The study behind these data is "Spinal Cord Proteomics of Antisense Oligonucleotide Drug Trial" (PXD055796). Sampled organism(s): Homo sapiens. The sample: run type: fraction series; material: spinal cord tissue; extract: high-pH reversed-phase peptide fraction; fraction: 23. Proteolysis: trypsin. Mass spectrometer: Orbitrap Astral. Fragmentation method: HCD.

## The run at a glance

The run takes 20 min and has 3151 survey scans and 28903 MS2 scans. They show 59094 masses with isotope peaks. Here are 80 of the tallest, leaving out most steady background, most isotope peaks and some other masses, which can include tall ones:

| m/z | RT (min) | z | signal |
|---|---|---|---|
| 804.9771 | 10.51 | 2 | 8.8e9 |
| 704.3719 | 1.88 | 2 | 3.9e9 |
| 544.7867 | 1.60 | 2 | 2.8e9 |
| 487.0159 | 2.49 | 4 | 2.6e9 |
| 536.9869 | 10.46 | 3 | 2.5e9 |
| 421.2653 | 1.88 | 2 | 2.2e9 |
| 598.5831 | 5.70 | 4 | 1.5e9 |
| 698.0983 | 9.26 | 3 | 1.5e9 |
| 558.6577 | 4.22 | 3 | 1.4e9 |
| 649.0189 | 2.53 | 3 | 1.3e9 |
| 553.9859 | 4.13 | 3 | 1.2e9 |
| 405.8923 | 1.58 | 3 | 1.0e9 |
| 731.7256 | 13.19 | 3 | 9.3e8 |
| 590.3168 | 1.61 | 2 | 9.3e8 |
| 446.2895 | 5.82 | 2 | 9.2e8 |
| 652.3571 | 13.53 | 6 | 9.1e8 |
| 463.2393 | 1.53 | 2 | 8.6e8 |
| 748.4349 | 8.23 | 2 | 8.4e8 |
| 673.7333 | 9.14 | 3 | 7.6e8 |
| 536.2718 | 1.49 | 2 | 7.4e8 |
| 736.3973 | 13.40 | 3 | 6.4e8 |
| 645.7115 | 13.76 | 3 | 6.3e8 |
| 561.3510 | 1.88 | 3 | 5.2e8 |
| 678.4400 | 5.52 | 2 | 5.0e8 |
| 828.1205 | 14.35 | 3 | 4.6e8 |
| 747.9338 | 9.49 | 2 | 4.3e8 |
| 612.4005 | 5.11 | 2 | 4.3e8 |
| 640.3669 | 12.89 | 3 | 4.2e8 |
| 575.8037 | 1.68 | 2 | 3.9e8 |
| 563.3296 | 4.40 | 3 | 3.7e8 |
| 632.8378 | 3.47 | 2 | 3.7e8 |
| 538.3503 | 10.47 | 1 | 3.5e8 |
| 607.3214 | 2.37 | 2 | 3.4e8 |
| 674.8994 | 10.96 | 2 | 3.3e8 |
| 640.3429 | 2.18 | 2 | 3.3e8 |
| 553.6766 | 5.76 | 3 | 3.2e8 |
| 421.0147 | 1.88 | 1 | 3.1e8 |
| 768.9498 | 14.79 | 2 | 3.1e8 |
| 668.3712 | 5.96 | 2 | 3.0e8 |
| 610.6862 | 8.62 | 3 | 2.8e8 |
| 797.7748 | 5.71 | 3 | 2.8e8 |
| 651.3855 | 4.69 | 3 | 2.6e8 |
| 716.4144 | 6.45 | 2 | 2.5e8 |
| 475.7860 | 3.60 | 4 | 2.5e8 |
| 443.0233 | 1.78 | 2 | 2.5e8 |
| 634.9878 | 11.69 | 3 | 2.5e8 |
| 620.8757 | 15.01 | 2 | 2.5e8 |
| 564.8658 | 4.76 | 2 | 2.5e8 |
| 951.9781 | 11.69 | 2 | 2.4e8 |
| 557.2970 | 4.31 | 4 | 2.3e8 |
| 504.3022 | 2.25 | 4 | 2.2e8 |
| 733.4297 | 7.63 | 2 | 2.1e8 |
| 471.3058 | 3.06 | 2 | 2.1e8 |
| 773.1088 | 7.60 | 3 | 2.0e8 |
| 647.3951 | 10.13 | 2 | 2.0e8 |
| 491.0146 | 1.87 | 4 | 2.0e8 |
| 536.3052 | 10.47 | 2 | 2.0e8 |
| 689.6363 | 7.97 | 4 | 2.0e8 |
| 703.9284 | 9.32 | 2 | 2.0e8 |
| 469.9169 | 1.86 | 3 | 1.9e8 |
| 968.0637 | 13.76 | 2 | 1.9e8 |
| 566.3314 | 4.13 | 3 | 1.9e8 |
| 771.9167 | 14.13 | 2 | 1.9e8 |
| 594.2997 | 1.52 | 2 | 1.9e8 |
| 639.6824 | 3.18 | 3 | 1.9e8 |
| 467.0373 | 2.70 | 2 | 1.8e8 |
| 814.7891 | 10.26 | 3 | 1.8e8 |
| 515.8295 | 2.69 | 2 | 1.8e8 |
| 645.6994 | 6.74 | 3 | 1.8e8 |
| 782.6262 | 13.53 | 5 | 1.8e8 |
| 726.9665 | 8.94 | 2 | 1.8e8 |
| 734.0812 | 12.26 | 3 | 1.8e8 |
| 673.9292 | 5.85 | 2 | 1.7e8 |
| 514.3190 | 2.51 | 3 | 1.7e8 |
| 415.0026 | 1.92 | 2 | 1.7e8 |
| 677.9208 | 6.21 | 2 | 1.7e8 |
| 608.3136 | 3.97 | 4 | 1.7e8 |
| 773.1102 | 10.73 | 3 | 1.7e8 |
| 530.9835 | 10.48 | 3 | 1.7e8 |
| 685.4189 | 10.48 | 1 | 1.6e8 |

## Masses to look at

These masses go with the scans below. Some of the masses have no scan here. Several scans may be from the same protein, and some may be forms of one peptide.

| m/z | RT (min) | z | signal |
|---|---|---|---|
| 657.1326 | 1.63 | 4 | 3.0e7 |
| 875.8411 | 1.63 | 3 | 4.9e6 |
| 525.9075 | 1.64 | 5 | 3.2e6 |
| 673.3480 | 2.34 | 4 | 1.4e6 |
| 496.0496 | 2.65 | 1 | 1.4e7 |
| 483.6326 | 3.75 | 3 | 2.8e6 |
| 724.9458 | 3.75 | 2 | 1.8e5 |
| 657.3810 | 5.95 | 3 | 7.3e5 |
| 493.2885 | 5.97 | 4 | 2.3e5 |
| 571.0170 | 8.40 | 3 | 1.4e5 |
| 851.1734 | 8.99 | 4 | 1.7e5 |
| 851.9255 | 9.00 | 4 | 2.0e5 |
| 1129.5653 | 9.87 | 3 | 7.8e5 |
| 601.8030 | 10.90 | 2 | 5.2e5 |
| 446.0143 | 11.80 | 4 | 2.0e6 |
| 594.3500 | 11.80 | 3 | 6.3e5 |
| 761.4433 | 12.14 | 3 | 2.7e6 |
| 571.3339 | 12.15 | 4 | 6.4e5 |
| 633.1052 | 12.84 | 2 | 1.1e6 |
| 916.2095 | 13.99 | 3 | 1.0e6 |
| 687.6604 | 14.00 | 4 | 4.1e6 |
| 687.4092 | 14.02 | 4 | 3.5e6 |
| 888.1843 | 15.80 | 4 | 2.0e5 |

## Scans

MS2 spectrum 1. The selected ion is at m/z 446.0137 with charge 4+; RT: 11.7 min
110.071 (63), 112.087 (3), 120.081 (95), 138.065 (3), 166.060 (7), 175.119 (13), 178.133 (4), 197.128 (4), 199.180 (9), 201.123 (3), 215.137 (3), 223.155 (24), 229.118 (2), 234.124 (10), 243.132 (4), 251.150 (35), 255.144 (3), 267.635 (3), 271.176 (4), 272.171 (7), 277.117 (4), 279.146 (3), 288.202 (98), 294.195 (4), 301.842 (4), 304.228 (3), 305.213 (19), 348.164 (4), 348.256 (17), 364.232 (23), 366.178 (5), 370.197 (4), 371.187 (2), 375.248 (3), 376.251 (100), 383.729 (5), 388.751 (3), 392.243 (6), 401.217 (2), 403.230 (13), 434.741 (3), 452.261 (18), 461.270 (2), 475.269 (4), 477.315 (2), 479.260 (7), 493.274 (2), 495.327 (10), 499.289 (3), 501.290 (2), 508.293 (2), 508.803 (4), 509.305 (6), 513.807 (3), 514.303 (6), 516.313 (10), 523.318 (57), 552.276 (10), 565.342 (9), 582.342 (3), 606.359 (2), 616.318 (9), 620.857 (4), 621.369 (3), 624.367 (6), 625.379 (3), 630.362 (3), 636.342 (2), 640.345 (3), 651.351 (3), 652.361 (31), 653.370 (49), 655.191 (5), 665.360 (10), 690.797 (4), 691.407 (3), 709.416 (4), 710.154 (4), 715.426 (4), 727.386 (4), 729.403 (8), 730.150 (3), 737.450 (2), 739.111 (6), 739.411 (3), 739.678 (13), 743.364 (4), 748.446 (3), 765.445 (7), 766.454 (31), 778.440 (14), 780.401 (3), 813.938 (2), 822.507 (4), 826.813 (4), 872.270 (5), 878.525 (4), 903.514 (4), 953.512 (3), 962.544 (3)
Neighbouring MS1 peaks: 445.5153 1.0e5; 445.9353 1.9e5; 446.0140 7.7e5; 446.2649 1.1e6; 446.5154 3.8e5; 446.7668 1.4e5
Peak identities: y1+ = 175.119, y2+ = 288.202, y3+ = 403.230, y4+ = 516.313, y5+ = 653.370, y6+ = 766.454, y6++ = 383.729, y7+ = 903.514, y7++ = 452.261, y7+++ = 301.842, y8++ = 508.803, y9++ = 565.342, b1+ = 376.251, b2+ = 523.318, b3+ = 652.361, b4+ = 765.445, b5+ = 878.525, b6++ = 508.293, y2-NH3+ = 271.176, y4-NH3+ = 499.289, y5-NH3+ = 636.342, y6-H2O+ = 748.446, y10-H2O++ = 620.857, a1+ = 348.256, a2+ = 495.327, a3+ = 624.367, a4+ = 737.450, internal LD-CO = 201.123, internal EL-CO = 215.137, internal LH-CO = 223.155, internal LD = 229.118, internal EL = 243.132, internal LH = 251.150, internal FE = 277.117, internal LLH = 364.232, internal HLD = 366.178, internal LLHL = 477.315, internal LHLD = 479.260, internal ELLH = 493.274, internal LHLH = 501.290, imm(H) = 110.071, imm(R-NH3) = 112.087, imm(F) = 120.081, cleaved tag = 305.213
Peptide: [TMTpro]-AFELLHLHLDLR [99%]
From: Aminopeptidase B (RNPEP, Q9H4A4)

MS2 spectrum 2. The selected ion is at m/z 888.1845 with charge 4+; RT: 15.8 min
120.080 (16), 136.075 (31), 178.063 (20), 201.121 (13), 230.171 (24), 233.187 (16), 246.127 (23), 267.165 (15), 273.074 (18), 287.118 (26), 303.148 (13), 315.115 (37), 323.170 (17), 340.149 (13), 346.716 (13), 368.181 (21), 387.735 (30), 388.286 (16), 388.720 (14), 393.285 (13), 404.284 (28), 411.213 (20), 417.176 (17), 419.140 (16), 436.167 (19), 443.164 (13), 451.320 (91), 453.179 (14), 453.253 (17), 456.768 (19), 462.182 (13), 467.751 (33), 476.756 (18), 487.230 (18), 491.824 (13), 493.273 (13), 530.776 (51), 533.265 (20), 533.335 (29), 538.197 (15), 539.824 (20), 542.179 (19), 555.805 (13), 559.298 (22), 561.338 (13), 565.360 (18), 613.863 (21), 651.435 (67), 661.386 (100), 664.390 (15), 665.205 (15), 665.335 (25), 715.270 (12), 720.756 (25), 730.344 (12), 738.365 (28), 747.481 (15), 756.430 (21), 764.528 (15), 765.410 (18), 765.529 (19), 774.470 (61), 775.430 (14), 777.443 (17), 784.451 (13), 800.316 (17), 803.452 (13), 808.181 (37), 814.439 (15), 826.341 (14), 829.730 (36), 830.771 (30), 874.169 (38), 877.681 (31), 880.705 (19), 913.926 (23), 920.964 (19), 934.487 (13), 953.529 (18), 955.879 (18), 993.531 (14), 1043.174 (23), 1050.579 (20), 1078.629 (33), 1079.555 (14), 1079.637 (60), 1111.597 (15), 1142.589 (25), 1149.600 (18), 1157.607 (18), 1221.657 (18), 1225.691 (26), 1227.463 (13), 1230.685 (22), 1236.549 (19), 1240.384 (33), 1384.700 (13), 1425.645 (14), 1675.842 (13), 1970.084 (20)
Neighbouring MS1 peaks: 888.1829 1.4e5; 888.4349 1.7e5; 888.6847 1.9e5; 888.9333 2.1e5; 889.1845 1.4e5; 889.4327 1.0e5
Peak identities: y1+ = 451.320, y3+ = 651.435, y4+ = 764.528, y7+ = 1078.629, y7++ = 539.824, y8+ = 1225.691, b1+ = 404.284, b2+ = 533.335, b3+ = 661.386, b4+ = 774.470, b5+ = 934.487, b8+ = 1149.600, y4-NH3+ = 747.481, internal PGC[Carbamidomethyl] = 315.115, internal C[Carbamidomethyl]QF = 436.167, internal FPGC[Carbamidomethyl] = 462.182, internal QFM[Oxidation]D = 538.197, imm(F) = 120.080, imm(Y) = 136.075
Peptide: [TMTpro]-VEQLC[Carbamidomethyl]SGAAYC[Carbamidomethyl]QFM[Oxidation]DMLFPGC[Carbamidomethyl]ISLK[TMTpro] [45%]; else [TMTpro]-VEQLC[Carbamidomethyl]SGAAYC[Carbamidomethyl]QFMDM[Oxidation]LFPGC[Carbamidomethyl]ISLK[TMTpro] [40%]
From: Microtubule-associated protein RP/EB family member 2 (MAPRE2, Q15555)

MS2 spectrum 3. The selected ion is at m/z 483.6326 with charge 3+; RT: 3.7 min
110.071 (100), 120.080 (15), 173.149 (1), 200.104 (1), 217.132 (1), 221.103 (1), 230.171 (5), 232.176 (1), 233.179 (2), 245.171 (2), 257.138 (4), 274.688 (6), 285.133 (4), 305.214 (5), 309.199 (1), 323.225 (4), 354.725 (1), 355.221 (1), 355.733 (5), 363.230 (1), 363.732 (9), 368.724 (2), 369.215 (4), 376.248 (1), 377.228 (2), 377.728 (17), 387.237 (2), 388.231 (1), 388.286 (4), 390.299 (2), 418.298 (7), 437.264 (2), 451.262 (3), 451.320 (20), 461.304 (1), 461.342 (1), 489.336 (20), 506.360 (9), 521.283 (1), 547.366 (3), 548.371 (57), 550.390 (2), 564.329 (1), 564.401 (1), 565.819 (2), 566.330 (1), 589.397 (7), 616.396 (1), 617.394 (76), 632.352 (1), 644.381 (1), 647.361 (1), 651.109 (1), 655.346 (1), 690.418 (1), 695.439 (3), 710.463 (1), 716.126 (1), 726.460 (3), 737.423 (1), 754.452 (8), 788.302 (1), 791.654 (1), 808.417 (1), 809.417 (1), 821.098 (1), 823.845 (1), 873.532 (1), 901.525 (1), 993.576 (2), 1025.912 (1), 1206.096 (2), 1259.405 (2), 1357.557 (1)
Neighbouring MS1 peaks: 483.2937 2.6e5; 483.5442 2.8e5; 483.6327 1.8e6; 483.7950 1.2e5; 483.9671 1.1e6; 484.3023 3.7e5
Peak identities: y1+ = 451.320, y2+ = 548.371, y2++ = 274.688, y3+ = 695.439, b1+ = 418.298, b2+ = 489.336, b3+ = 617.394, b4+ = 754.452, b4++ = 377.728, b5+ = 901.525, b5++ = 451.262, b4-NH3+ = 737.423, b4-H2O++ = 368.724, b4-NH3++ = 369.215, a1+ = 390.299, a2+ = 461.342, a3+ = 589.397, a4+ = 726.460, internal AQ = 200.104, internal HF-CO = 257.138, internal HF = 285.133, imm(H) = 110.071, imm(F) = 120.080, cleaved tag = 305.214
Peptide: [TMTpro]-LAQHFPK[TMTpro] [99%]
From: Serine/threonine-protein kinase TBK1 (TBK1, Q9UHD2)

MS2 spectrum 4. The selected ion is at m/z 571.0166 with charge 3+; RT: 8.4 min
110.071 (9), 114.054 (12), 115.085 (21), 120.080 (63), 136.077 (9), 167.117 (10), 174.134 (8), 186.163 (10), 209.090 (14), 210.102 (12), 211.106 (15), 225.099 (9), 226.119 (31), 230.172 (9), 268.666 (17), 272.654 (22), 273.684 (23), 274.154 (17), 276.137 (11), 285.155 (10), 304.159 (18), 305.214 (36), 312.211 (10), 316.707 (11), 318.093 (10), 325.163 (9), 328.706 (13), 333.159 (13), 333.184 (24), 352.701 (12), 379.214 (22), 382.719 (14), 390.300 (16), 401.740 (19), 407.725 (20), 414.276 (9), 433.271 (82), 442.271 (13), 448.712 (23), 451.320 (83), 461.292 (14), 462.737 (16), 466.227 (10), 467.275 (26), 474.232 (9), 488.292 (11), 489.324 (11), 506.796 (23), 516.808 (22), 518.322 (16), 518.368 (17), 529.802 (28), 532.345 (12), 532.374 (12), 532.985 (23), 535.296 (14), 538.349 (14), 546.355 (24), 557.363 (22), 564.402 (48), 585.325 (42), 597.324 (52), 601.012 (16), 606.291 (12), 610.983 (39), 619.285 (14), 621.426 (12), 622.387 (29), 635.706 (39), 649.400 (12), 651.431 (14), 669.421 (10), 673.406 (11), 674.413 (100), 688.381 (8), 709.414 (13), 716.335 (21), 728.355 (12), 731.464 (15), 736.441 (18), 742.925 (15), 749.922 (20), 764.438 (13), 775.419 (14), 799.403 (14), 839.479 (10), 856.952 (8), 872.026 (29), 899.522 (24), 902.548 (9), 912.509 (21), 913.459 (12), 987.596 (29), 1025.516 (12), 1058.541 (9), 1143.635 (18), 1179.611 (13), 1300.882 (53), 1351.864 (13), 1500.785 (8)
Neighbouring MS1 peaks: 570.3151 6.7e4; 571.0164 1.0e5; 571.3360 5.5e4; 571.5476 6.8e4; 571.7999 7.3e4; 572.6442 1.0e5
Peak identities: y1+ = 451.320, y2+ = 564.402, b1+ = 433.271, b2+ = 546.355, b3+ = 674.413, b5+ = 899.522, internal PQFT = 474.232, imm(F) = 120.080, cleaved tag = 305.214
Peptide: [TMTpro]-QLQPQFTLK[TMTpro] [99%]
From: Vang-like protein 2 (VANGL2, Q9ULK5)

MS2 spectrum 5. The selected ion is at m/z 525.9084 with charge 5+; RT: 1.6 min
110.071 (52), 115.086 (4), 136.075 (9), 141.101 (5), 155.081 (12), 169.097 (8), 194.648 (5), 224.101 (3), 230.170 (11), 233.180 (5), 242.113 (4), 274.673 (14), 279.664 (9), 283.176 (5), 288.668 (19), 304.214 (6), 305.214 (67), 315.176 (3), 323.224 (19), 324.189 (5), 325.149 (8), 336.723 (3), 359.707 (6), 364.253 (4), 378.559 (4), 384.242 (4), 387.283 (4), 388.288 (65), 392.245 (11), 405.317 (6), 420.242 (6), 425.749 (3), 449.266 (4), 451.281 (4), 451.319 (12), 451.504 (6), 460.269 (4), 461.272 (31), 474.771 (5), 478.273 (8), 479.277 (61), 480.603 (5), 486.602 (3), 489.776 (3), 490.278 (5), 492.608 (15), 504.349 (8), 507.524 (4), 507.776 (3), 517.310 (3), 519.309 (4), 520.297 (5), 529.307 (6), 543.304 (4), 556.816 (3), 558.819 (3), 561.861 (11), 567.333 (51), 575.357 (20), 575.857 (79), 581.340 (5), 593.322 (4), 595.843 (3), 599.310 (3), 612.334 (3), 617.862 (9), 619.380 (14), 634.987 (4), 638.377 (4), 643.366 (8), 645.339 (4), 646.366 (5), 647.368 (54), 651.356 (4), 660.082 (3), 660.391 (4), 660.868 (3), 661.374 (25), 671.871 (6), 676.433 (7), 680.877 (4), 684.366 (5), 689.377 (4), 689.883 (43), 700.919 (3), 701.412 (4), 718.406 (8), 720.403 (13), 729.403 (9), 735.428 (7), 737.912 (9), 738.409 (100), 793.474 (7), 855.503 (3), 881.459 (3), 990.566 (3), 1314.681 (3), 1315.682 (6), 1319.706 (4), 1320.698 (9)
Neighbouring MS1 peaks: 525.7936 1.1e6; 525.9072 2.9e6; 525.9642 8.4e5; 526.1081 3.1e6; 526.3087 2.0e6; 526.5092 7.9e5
Peak identities: y1+ = 451.319, y5+ = 793.474, y8++ = 567.333, y8+++ = 378.559, y9++ = 617.862, y10++ = 661.374, y11++ = 689.883, y12++ = 738.409, y12+++ = 492.608, y14+++ = 660.391, b1+ = 392.245, b2+ = 479.277, b4+ = 647.368, b5+ = 718.406, b6++ = 575.857, y2-H2O+ = 504.349, y8-NH3++ = 558.819, y11-H2O++ = 680.877, y12-H2O++ = 729.403, b2-H2O+ = 461.272, a1+ = 364.253, a2+ = 451.281, internal PA-CO = 141.101, internal PG = 155.081, internal PA = 169.097, internal PGS-H2O = 224.101, internal PGS = 242.113, cleaved tag = 305.214
Peptide: [TMTpro]-SSPAAK[TMTpro]PGSTPSRPSSAK[TMTpro] [99%]
From: Microtubule-associated protein RP/EB family member 2 (MAPRE2, Q15555)

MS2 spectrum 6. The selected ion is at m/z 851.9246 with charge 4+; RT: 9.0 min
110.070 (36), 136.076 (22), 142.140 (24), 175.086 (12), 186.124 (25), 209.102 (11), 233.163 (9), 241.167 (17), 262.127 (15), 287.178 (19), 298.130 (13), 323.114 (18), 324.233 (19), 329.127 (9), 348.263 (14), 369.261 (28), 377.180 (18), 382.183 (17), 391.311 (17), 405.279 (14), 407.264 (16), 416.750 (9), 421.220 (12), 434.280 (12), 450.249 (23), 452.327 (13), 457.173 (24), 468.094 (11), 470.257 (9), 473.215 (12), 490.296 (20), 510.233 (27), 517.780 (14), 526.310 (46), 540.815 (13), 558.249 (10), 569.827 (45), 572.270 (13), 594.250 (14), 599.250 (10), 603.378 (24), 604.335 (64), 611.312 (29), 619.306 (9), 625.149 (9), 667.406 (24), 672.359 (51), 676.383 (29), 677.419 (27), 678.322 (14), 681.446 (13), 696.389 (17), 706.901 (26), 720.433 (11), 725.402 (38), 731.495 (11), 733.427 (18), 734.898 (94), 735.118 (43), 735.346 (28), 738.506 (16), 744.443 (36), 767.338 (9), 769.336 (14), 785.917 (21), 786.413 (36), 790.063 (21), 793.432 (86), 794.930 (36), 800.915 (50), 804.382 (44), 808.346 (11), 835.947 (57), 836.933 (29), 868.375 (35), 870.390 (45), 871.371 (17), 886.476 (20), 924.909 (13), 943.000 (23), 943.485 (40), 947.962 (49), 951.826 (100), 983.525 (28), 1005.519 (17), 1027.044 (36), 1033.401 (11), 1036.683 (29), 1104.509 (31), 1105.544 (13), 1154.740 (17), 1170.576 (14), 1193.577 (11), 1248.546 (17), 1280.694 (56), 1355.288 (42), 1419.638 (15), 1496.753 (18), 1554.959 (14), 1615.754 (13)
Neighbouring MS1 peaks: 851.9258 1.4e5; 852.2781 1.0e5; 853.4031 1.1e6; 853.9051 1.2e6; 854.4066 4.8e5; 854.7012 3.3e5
Peak identities: y4+ = 510.233, y6+ = 767.338, y7+ = 868.375, y12+ = 1419.638, b1++ = 369.261, b4++ = 526.310, b5++ = 569.827, b8++ = 734.898, b10++ = 835.947, y7-CH4SO+ = 804.382, y10-CH4SO+ = 1105.544, y14-NH3+ = 1615.754, b6-H2O++ = 604.335, b13-NH3++ = 983.525, imm(Y) = 136.076
Peptide: [TMTpro]-K[TMTpro]PGC[Carbamidomethyl]SSWGMAVNVYSTSITQETM[Oxidation]SR selected as M+3 [85%]; else something else [15%]
From: a variant or close relative of Microtubule-associated protein RP/EB family member 2 (MAPRE2, Q15555)

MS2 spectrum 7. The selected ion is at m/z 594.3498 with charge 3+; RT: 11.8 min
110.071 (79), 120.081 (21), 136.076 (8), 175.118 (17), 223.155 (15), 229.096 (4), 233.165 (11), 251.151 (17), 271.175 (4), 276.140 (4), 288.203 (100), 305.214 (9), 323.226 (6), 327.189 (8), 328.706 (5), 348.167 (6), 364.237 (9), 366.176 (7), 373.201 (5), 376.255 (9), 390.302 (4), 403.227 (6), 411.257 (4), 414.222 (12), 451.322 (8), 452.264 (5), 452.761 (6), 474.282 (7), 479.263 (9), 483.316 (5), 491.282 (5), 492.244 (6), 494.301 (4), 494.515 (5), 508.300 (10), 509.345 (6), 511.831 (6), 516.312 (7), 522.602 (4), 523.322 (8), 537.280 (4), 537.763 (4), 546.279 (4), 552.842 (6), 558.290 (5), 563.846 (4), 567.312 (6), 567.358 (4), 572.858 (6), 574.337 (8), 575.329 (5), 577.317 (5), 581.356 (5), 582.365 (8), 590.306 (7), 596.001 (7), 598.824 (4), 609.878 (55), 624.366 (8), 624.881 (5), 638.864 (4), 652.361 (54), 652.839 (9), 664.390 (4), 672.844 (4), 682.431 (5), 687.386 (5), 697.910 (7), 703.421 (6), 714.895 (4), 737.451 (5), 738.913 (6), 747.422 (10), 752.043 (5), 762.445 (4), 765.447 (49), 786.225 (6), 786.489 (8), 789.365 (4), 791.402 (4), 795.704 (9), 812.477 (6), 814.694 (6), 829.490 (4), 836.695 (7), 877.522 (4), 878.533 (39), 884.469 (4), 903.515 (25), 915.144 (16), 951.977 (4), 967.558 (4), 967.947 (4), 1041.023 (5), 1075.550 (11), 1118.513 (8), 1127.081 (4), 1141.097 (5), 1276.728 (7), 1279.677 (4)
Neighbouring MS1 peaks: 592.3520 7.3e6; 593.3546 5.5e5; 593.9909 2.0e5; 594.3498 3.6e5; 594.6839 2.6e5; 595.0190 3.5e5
Same neutral mass as scan 1, at another charge and at about the same time. Shared peaks include that scan's b5+, b6++, y1+, y2+, y3+, y4+, y7+ and y7++.
Peak identities: y1+ = 175.118, y2+ = 288.203, y3+ = 403.227, y4+ = 516.312, y5++ = 327.189, y7+ = 903.515, y7++ = 452.264, b1+ = 376.255, b2+ = 523.322, b3+ = 652.361, b4+ = 765.447, b5+ = 878.533, b6++ = 508.300, b10++ = 747.422, y2-NH3+ = 271.175, a3+ = 624.366, a4+ = 737.451, internal LH-CO = 223.155, internal LH = 251.151, internal HLD = 366.176, internal LHLD = 479.263, imm(H) = 110.071, imm(F) = 120.081, cleaved tag = 305.214
Peptide: [TMTpro]-AFELLHLHLDLR [99%]
From: Aminopeptidase B (RNPEP, Q9H4A4)

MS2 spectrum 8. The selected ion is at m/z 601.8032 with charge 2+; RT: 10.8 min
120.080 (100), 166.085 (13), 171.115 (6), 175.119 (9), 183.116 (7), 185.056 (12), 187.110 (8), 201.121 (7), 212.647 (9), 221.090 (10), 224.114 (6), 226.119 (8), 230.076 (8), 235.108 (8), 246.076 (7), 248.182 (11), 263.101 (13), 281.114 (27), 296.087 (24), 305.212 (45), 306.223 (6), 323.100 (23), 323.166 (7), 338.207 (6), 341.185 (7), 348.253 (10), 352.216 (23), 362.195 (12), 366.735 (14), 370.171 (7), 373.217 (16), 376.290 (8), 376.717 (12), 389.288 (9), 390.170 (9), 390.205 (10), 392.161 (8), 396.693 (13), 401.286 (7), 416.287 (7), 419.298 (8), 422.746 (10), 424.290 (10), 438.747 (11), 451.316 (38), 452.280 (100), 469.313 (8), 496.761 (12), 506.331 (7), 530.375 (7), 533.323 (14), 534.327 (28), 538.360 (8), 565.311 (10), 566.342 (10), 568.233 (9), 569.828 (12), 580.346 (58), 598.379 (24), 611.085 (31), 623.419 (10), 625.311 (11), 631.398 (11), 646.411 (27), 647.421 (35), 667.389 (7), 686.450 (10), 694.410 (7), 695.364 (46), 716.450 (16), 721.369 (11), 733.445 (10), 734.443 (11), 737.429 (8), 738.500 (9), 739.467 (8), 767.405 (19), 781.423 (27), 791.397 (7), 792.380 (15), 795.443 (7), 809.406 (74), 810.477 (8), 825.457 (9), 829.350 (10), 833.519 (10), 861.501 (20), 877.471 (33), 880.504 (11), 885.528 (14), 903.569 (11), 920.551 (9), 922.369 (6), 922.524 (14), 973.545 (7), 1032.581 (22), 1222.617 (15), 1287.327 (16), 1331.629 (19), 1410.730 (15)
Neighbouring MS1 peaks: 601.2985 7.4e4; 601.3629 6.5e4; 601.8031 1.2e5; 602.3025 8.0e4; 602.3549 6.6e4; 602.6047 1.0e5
Peak identities: y1+ = 166.085, y2+ = 281.114, b1+ = 452.280, b3+ = 695.364, b4+ = 809.406, y2-H2O+ = 263.101, b4-H2O+ = 791.397, b4-NH3+ = 792.380, a1+ = 424.290, imm(F) = 120.080, cleaved tag = 305.212
Peptide: [TMTpro]-FQDNLDF [99%]
From: Microtubule-associated protein RP/EB family member 2 (MAPRE2, Q15555)

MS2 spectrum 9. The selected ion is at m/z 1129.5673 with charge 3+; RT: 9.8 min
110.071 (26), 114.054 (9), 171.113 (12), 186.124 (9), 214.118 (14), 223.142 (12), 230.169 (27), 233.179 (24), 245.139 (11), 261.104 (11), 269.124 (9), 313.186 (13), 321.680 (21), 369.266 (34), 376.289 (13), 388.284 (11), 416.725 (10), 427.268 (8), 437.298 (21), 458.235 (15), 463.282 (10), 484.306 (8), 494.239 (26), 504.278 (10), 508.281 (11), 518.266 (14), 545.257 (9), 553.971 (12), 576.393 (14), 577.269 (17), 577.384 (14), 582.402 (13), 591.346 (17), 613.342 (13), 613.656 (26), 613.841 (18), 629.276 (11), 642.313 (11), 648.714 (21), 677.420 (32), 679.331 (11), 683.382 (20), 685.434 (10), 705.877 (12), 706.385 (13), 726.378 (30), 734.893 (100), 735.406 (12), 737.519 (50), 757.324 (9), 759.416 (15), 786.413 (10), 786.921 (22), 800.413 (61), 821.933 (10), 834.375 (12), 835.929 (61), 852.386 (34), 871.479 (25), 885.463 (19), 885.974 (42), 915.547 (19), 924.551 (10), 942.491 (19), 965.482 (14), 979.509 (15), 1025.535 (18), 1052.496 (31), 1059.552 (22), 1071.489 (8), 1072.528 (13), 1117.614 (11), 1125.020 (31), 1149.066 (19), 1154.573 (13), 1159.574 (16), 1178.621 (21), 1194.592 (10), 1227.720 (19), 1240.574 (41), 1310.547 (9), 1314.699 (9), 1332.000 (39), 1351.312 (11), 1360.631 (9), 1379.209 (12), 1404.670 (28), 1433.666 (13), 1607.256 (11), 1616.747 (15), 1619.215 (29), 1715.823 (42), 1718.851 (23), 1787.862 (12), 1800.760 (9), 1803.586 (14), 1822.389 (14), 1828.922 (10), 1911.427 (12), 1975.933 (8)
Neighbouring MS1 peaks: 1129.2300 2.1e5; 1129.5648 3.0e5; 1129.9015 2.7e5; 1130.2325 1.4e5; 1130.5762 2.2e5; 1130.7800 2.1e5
Peak identities: y4+ = 494.239, y7+ = 852.386, y8+ = 965.482, y9+ = 1052.496, y10++ = 577.269, y11+ = 1240.574, y14+ = 1616.747, y15+ = 1715.823, b1+ = 737.519, b1++ = 369.266, b6++ = 613.342, b7++ = 706.385, b8++ = 734.893, b9++ = 800.413, b10++ = 835.929, b11++ = 885.463, b12++ = 942.491, y7-H2O+ = 834.375, b3-H2O++ = 437.298, b8-NH3++ = 726.378, internal VNV = 313.186, b6++ isotope = 613.841
Peptide: [TMTpro]-K[TMTpro]PGC[Carbamidomethyl]SSWGMAVNVYSTSITQETMSR selected as M+1 [99%]
From: a variant or close relative of Microtubule-associated protein RP/EB family member 2 (MAPRE2, Q15555)

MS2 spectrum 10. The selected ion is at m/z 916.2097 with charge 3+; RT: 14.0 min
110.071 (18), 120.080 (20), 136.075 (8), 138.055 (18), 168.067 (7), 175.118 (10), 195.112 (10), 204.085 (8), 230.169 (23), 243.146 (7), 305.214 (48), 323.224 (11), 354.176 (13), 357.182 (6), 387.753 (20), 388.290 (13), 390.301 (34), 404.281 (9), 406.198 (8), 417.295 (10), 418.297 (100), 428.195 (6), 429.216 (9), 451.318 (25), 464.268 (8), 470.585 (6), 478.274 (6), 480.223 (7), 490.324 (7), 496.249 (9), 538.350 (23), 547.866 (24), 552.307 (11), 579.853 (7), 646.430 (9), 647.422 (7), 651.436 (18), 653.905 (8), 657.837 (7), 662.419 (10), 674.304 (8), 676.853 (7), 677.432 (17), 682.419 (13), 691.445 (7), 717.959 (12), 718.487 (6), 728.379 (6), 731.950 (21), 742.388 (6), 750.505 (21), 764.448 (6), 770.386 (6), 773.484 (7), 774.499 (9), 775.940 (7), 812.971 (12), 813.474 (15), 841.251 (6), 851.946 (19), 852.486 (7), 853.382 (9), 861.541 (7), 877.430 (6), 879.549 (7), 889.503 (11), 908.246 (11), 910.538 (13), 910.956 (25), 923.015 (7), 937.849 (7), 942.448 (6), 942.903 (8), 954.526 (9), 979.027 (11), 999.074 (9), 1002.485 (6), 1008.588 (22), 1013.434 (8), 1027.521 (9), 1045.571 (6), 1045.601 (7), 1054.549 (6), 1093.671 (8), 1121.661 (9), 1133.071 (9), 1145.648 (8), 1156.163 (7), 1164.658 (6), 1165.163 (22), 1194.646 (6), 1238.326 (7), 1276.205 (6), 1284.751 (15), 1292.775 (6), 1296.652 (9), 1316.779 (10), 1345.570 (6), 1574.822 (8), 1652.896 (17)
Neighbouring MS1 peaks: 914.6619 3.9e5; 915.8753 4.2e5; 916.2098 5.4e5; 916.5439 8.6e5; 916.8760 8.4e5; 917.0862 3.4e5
Peak identities: y1+ = 451.318, y2+ = 538.350, y3+ = 651.436, y4+ = 750.505, y5+ = 879.549, y6+ = 1008.588, y7+ = 1121.661, y8+ = 1284.751, y12+ = 1652.896, y15++ = 1165.163, b1+ = 418.297, b3+ = 662.419, b4++ = 547.866, b6++ = 653.905, b7++ = 682.419, b8++ = 731.950, b9++ = 813.474, b12++ = 999.074, y5-H2O+ = 861.541, y15-H2O++ = 1156.163, a1+ = 390.301, parent-NH3+++ = 910.538, internal YIE = 406.198, internal PFK[TMTpro] = 677.432, imm(F) = 120.080, imm(Y) = 136.075, cleaved tag = 305.214
Peptide: [TMTpro]-IPFK[TMTpro]PDGVYIEEVLSK[TMTpro] [99%]
From: Opioid growth factor receptor-like protein 1 (OGFRL1, Q5TC84)

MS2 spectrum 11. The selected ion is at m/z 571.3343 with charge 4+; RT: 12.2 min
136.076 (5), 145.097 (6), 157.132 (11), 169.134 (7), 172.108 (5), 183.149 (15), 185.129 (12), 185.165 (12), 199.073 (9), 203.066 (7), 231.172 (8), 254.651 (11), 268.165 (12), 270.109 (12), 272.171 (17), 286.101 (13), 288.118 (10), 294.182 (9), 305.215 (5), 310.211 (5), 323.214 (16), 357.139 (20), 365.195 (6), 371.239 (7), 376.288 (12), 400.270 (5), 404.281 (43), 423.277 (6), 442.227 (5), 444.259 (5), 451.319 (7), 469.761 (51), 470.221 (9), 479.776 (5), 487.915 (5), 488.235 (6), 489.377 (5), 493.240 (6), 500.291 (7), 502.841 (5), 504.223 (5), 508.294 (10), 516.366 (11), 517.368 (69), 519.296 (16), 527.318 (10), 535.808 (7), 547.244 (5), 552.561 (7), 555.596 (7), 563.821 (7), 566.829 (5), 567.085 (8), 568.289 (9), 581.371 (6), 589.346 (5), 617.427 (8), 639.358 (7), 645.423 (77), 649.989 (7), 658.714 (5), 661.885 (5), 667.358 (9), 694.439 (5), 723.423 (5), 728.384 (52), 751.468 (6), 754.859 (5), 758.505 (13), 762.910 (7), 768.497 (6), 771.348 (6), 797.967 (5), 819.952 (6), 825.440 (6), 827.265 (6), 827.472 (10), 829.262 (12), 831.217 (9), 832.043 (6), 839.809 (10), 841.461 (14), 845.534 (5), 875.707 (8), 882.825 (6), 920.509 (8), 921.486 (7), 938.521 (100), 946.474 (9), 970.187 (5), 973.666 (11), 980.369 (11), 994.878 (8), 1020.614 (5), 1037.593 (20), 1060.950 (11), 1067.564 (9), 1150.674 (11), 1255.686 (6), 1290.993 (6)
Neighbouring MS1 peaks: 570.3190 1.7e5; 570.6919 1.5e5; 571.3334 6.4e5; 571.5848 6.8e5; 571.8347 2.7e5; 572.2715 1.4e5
Peak identities: y2+ = 272.171, y3+ = 371.239, y4+ = 508.294, y4++ = 254.651, y6+ = 728.384, y7+ = 841.461, y8+ = 938.521, y8++ = 469.761, y9+ = 1037.593, y9++ = 519.296, y10+ = 1150.674, y12++ = 661.885, y14++ = 762.910, b1+ = 404.281, b2+ = 517.368, b3+ = 645.423, b4+ = 758.505, b5+ = 845.534, y8-NH3+ = 921.486, a1+ = 376.288, a2+ = 489.377, a3+ = 617.427, parent-H2O++++ = 566.829, parent-NH3++++ = 567.085, internal AI-CO = 157.132, internal AI = 185.129, internal SD = 203.066, internal PIG = 268.165, internal DTA-H2O = 270.109, internal DTA = 288.118, internal IVP = 310.211, internal PIGYH = 568.289, internal PIGYHV = 667.358, imm(Y) = 136.076, cleaved tag = 305.215
Peptide: [TMTpro]-VLQLSDTAIVPIGYHVPR [99%]
From: Coronin-7 (CORO7, P57737)

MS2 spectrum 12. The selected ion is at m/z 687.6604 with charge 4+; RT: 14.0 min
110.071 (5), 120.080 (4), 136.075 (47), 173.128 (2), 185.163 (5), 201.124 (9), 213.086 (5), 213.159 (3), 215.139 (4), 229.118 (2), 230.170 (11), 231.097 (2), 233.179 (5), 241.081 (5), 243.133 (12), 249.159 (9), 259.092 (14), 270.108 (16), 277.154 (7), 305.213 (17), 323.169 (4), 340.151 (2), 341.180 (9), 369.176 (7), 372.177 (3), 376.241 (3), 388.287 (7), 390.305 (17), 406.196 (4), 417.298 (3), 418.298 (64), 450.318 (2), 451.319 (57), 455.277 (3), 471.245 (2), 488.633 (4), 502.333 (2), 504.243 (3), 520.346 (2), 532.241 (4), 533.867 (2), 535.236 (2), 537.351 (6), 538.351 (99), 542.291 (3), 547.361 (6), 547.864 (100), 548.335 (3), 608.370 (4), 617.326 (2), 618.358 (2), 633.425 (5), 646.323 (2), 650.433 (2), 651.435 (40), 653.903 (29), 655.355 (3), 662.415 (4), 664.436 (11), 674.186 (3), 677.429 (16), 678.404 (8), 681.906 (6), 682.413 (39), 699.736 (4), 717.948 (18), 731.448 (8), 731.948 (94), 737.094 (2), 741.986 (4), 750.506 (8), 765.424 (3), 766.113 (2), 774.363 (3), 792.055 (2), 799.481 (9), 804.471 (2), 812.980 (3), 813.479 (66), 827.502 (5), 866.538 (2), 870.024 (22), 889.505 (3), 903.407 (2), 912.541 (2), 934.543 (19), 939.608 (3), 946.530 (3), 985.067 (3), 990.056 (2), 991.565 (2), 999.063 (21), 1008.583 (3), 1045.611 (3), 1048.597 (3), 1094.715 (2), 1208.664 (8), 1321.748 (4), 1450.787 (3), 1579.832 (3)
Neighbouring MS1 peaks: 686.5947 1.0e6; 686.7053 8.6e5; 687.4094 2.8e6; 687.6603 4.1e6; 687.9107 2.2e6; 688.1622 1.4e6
Peak identities: y1+ = 451.319, y2+ = 538.351, y3+ = 651.435, y4+ = 750.506, y6+ = 1008.583, b1+ = 418.298, b3+ = 662.415, b4+ = 1094.715, b4++ = 547.864, b6++ = 653.903, b7++ = 682.413, b8++ = 731.948, b9++ = 813.479, b10++ = 870.024, b11++ = 934.543, b12++ = 999.063, b13++ = 1048.597, y3-H2O+ = 633.425, y6-NH3+ = 991.565, b9-H2O++ = 804.471, b12-H2O++ = 990.056, a1+ = 390.305, internal LS-CO = 173.128, internal VL-CO = 185.163, internal LS = 201.124, internal PD = 213.086, internal VL = 213.159, internal IE-CO = 215.139, internal EV = 229.118, internal EE-CO = 231.097, internal EE-H2O = 241.081, internal IE = 243.133, internal YI-CO = 249.159, internal EE = 259.092, internal PDG = 270.108, internal YI = 277.154, internal PDGV = 369.176, internal IEE = 372.177, internal YIE = 406.196, internal IEEV = 471.245, internal PDGVY = 532.241, internal YIEE = 535.236, internal PFK[TMTpro] = 677.429, internal PFK[TMTpro]PD = 889.505, internal PFK[TMTpro]PDG = 946.530, imm(F) = 120.080, imm(Y) = 136.075, cleaved tag = 305.213
Peptide: [TMTpro]-IPFK[TMTpro]PDGVYIEEVLSK[TMTpro] selected as M+1 [99%]
From: Opioid growth factor receptor-like protein 1 (OGFRL1, Q5TC84)

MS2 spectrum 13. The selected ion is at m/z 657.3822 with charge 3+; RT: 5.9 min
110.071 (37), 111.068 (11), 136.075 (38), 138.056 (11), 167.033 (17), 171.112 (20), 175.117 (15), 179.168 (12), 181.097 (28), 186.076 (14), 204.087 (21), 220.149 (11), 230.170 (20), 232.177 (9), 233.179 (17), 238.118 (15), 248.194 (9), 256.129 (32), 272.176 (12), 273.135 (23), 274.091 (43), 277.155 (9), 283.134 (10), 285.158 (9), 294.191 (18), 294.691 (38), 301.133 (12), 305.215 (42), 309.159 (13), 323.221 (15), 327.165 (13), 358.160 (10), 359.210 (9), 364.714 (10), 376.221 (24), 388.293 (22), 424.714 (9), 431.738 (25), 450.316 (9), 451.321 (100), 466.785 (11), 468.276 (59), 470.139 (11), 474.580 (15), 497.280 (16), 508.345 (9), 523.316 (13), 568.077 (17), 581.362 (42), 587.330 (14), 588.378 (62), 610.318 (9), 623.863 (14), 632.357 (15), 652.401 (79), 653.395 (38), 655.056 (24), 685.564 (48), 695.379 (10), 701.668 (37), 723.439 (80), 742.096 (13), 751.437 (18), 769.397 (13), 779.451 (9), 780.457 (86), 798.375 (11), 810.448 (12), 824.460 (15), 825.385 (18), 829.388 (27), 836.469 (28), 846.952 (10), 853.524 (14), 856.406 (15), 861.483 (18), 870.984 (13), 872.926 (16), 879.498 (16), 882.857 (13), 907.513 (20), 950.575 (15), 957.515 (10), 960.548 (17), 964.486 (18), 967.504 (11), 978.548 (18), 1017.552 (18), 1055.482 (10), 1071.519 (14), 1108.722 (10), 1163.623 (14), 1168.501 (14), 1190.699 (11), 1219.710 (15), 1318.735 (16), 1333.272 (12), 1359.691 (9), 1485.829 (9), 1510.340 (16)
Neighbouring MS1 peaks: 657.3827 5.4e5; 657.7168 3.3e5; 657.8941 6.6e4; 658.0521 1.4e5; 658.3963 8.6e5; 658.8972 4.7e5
Peak identities: y1+ = 451.321, y2+ = 588.378, y2++ = 294.691, y3+ = 751.437, y3++ = 376.221, y4+ = 879.498, y7+ = 1190.699, y9+ = 1318.735, b1+ = 468.276, b2+ = 581.362, b3+ = 652.401, b4+ = 723.439, b5+ = 780.457, b7+ = 978.548, b9+ = 1219.710, y4-NH3++ = 431.738, y7-NH3++ = 587.330, y11-NH3+ = 1485.829, b7-H2O+ = 960.548, internal GPT-H2O = 238.118, internal GPT = 256.129, internal AGPT = 327.165, imm(H) = 110.071, imm(Y) = 136.075, cleaved tag = 305.215
Peptide: [TMTpro]-YLAAGPTIQYHK[TMTpro] [99%]
From: Vang-like protein 2 (VANGL2, Q9ULK5)

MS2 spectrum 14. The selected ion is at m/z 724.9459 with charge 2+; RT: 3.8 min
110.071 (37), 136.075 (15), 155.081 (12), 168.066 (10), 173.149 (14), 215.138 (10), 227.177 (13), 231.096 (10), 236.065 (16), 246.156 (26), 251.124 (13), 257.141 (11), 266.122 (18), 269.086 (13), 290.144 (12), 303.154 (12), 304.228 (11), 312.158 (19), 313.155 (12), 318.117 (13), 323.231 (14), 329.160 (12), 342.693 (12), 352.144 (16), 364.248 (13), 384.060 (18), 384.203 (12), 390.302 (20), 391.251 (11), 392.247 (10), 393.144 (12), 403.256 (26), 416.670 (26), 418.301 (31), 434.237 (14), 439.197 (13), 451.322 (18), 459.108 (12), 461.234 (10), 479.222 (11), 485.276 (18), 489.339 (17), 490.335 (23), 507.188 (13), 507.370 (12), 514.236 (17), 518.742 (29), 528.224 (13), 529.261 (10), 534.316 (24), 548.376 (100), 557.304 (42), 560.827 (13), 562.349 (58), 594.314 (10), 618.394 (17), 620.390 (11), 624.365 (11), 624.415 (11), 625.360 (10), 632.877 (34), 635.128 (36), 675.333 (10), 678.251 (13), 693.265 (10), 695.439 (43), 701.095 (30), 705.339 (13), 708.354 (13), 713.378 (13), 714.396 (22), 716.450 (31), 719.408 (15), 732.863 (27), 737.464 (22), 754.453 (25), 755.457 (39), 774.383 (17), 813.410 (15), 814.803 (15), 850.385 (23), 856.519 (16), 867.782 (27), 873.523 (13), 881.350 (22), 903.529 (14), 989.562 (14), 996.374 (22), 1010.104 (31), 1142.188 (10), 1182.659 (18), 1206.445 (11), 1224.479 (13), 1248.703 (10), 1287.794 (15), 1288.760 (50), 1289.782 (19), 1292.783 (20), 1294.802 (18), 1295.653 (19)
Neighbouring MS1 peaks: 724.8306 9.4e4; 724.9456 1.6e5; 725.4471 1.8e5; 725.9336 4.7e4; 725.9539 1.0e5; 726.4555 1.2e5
Same neutral mass as scan 3, in a different charge state and at about the same time. The peaks in common include scan 3's b1+, b2+, b4+, y1+, y2+ and y3+.
Peak identities: y1+ = 451.322, y2+ = 548.376, y3+ = 695.439, b1+ = 418.301, b2+ = 489.339, b4+ = 754.453, a1+ = 390.302, imm(H) = 110.071
Peptide: [TMTpro]-LAQHFPK[TMTpro] [90%]
From: Serine/threonine-protein kinase TBK1 (TBK1, Q9UHD2)

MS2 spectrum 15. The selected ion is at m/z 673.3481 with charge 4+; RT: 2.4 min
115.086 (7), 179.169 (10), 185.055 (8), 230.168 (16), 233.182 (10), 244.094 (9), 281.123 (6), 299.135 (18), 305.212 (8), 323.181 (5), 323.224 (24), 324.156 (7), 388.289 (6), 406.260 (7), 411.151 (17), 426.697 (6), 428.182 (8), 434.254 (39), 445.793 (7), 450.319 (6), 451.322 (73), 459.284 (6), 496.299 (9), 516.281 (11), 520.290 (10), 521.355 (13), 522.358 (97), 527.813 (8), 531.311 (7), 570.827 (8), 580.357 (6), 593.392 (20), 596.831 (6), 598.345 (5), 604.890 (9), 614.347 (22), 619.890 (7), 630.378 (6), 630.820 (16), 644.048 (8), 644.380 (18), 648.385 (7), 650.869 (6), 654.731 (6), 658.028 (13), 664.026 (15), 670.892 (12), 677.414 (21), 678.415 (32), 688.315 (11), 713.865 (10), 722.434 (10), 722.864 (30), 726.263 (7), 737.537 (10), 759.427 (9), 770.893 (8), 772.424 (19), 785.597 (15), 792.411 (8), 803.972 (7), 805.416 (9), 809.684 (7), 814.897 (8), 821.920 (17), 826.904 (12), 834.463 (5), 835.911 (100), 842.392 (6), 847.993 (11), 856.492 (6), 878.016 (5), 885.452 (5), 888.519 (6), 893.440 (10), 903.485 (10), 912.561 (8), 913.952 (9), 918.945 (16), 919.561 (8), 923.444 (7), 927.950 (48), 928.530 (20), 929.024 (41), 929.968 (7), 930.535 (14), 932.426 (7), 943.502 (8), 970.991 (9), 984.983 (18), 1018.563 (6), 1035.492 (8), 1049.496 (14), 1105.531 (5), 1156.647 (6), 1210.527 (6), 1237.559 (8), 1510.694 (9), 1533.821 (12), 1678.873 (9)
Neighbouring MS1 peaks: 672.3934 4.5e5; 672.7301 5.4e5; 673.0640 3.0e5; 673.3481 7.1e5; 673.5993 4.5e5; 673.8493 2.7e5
Peak identities: y1+ = 451.322, y2+ = 522.358, y3+ = 593.392, y4+ = 722.434, b1+ = 434.254, b2+ = 531.311, b3+ = 630.378, b4+ = 759.427, b8++ = 630.820, b10++ = 722.864, b12++ = 835.911, b14++ = 927.950, b15++ = 984.983, b16++ = 1049.496, y14-NH3++ = 893.440, b10-H2O++ = 713.865, b12-H2O++ = 826.904, b14-H2O++ = 918.945, a1+ = 406.260, internal PSN-H2O = 281.123, internal PSN = 299.135, internal PEP = 324.156, cleaved tag = 305.212
Peptide: [TMTpro]-EPVEETDRPSPEPSNEAAK[TMTpro] [99%]
From: Opioid growth factor receptor-like protein 1 (OGFRL1, Q5TC84)

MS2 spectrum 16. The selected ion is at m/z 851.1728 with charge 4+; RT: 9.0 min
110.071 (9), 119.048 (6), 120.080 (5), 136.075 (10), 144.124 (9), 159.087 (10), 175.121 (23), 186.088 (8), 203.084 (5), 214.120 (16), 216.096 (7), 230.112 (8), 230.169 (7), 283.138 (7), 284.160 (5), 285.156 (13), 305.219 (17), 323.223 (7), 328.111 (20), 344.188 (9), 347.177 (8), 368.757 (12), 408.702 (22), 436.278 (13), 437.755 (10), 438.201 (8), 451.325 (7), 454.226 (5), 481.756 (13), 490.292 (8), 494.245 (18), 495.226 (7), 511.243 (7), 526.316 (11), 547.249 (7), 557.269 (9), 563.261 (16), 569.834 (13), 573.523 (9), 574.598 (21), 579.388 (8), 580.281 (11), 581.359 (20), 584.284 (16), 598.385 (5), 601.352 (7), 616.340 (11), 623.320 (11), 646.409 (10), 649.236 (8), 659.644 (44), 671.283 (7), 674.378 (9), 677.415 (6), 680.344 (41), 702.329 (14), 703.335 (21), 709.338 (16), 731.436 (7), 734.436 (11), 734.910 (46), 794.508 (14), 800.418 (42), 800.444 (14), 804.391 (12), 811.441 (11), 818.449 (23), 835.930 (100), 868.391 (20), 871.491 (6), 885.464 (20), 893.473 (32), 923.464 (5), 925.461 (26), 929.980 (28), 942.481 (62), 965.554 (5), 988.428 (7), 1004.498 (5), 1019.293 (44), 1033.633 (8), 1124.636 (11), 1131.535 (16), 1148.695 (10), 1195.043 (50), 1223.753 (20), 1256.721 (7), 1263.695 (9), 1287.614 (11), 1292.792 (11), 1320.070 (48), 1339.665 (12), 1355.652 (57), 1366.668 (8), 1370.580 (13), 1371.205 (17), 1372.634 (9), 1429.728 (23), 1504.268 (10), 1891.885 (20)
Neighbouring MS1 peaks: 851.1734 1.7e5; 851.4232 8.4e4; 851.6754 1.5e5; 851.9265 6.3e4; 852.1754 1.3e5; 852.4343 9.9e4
Peak identities: y1+ = 175.121, y7+ = 868.391, b4++ = 526.316, b5++ = 569.834, b8++ = 734.910, b9++ = 800.418, b10++ = 835.930, b11++ = 885.464, b12++ = 942.481, y6-CH4SO+ = 703.335, y7-CH4SO+ = 804.391, y9-CH4SO+ = 1004.498, y12-CH4SO+ = 1355.652, internal AVN = 285.156, imm(Y) = 136.075
Peptide: [TMTpro]-K[TMTpro]PGC[Carbamidomethyl]SSWGMAVNVYSTSITQETM[Oxidation]SR [90%]
From: a variant or close relative of Microtubule-associated protein RP/EB family member 2 (MAPRE2, Q15555)

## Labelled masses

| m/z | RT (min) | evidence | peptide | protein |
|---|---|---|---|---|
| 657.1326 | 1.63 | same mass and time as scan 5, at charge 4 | [TMTpro]-SSPAAK[TMTpro]PGSTPSRPSSAK[TMTpro] | MAPRE2 |
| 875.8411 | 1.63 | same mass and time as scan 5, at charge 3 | [TMTpro]-SSPAAK[TMTpro]PGSTPSRPSSAK[TMTpro] | MAPRE2 |
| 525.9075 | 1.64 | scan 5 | [TMTpro]-SSPAAK[TMTpro]PGSTPSRPSSAK[TMTpro] | MAPRE2 |
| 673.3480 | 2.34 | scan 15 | [TMTpro]-EPVEETDRPSPEPSNEAAK[TMTpro] | OGFRL1 |
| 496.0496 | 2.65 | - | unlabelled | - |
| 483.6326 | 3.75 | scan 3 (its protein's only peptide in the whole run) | [TMTpro]-LAQHFPK[TMTpro] | TBK1 (rests on one peptide) |
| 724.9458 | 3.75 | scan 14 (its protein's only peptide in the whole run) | [TMTpro]-LAQHFPK[TMTpro] | TBK1 (rests on one peptide) |
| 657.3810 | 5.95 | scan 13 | [TMTpro]-YLAAGPTIQYHK[TMTpro] | VANGL2 |
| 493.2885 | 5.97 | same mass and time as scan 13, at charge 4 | [TMTpro]-YLAAGPTIQYHK[TMTpro] | VANGL2 |
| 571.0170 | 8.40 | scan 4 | [TMTpro]-QLQPQFTLK[TMTpro] | VANGL2 |
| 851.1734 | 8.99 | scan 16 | [TMTpro]-K[TMTpro]PGC[Carbamidomethyl]SSWGMAVNVYSTSITQETM[Oxidation]SR | a variant or close relative of MAPRE2 |
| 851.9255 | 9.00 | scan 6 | [TMTpro]-K[TMTpro]PGC[Carbamidomethyl]SSWGMAVNVYSTSITQETM[Oxidation]SR selected as M+3 | a variant or close relative of MAPRE2 |
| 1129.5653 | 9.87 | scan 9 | [TMTpro]-K[TMTpro]PGC[Carbamidomethyl]SSWGMAVNVYSTSITQETMSR selected as M+1 | a variant or close relative of MAPRE2 |
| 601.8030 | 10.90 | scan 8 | [TMTpro]-FQDNLDF | MAPRE2 |
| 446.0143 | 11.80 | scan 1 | [TMTpro]-AFELLHLHLDLR | RNPEP |
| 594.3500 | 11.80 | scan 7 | [TMTpro]-AFELLHLHLDLR | RNPEP |
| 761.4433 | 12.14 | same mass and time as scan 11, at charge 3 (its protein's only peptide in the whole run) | [TMTpro]-VLQLSDTAIVPIGYHVPR | CORO7 (rests on one peptide) |
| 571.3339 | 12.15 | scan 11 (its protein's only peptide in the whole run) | [TMTpro]-VLQLSDTAIVPIGYHVPR | CORO7 (rests on one peptide) |
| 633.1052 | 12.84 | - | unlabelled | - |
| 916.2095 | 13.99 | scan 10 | [TMTpro]-IPFK[TMTpro]PDGVYIEEVLSK[TMTpro] | OGFRL1 |
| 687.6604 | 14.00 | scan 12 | [TMTpro]-IPFK[TMTpro]PDGVYIEEVLSK[TMTpro] selected as M+1 | OGFRL1 |
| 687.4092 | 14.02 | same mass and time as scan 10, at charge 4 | [TMTpro]-IPFK[TMTpro]PDGVYIEEVLSK[TMTpro] | OGFRL1 |
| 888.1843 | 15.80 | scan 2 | [TMTpro]-VEQLC[Carbamidomethyl]SGAAYC[Carbamidomethyl]QFM[Oxidation]DMLFPGC[Carbamidomethyl]ISLK[TMTpro] (site uncertain) | MAPRE2 |

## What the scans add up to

- Scans 2, 5, 6, 8, 9 and 16: 4 peptides of Microtubule-associated protein RP/EB family member 2 (MAPRE2, Q15555) or of its close relatives.
- Scans 4 and 13: 2 peptides of Vang-like protein 2 (VANGL2, Q9ULK5). These scans cover residues 241-249 and 441-452 of its 521 residues.
- Scans 10, 12 and 15: 2 peptides of Opioid growth factor receptor-like protein 1 (OGFRL1, Q5TC84). These scans cover residues 128-143 and 372-390 of its 451 residues.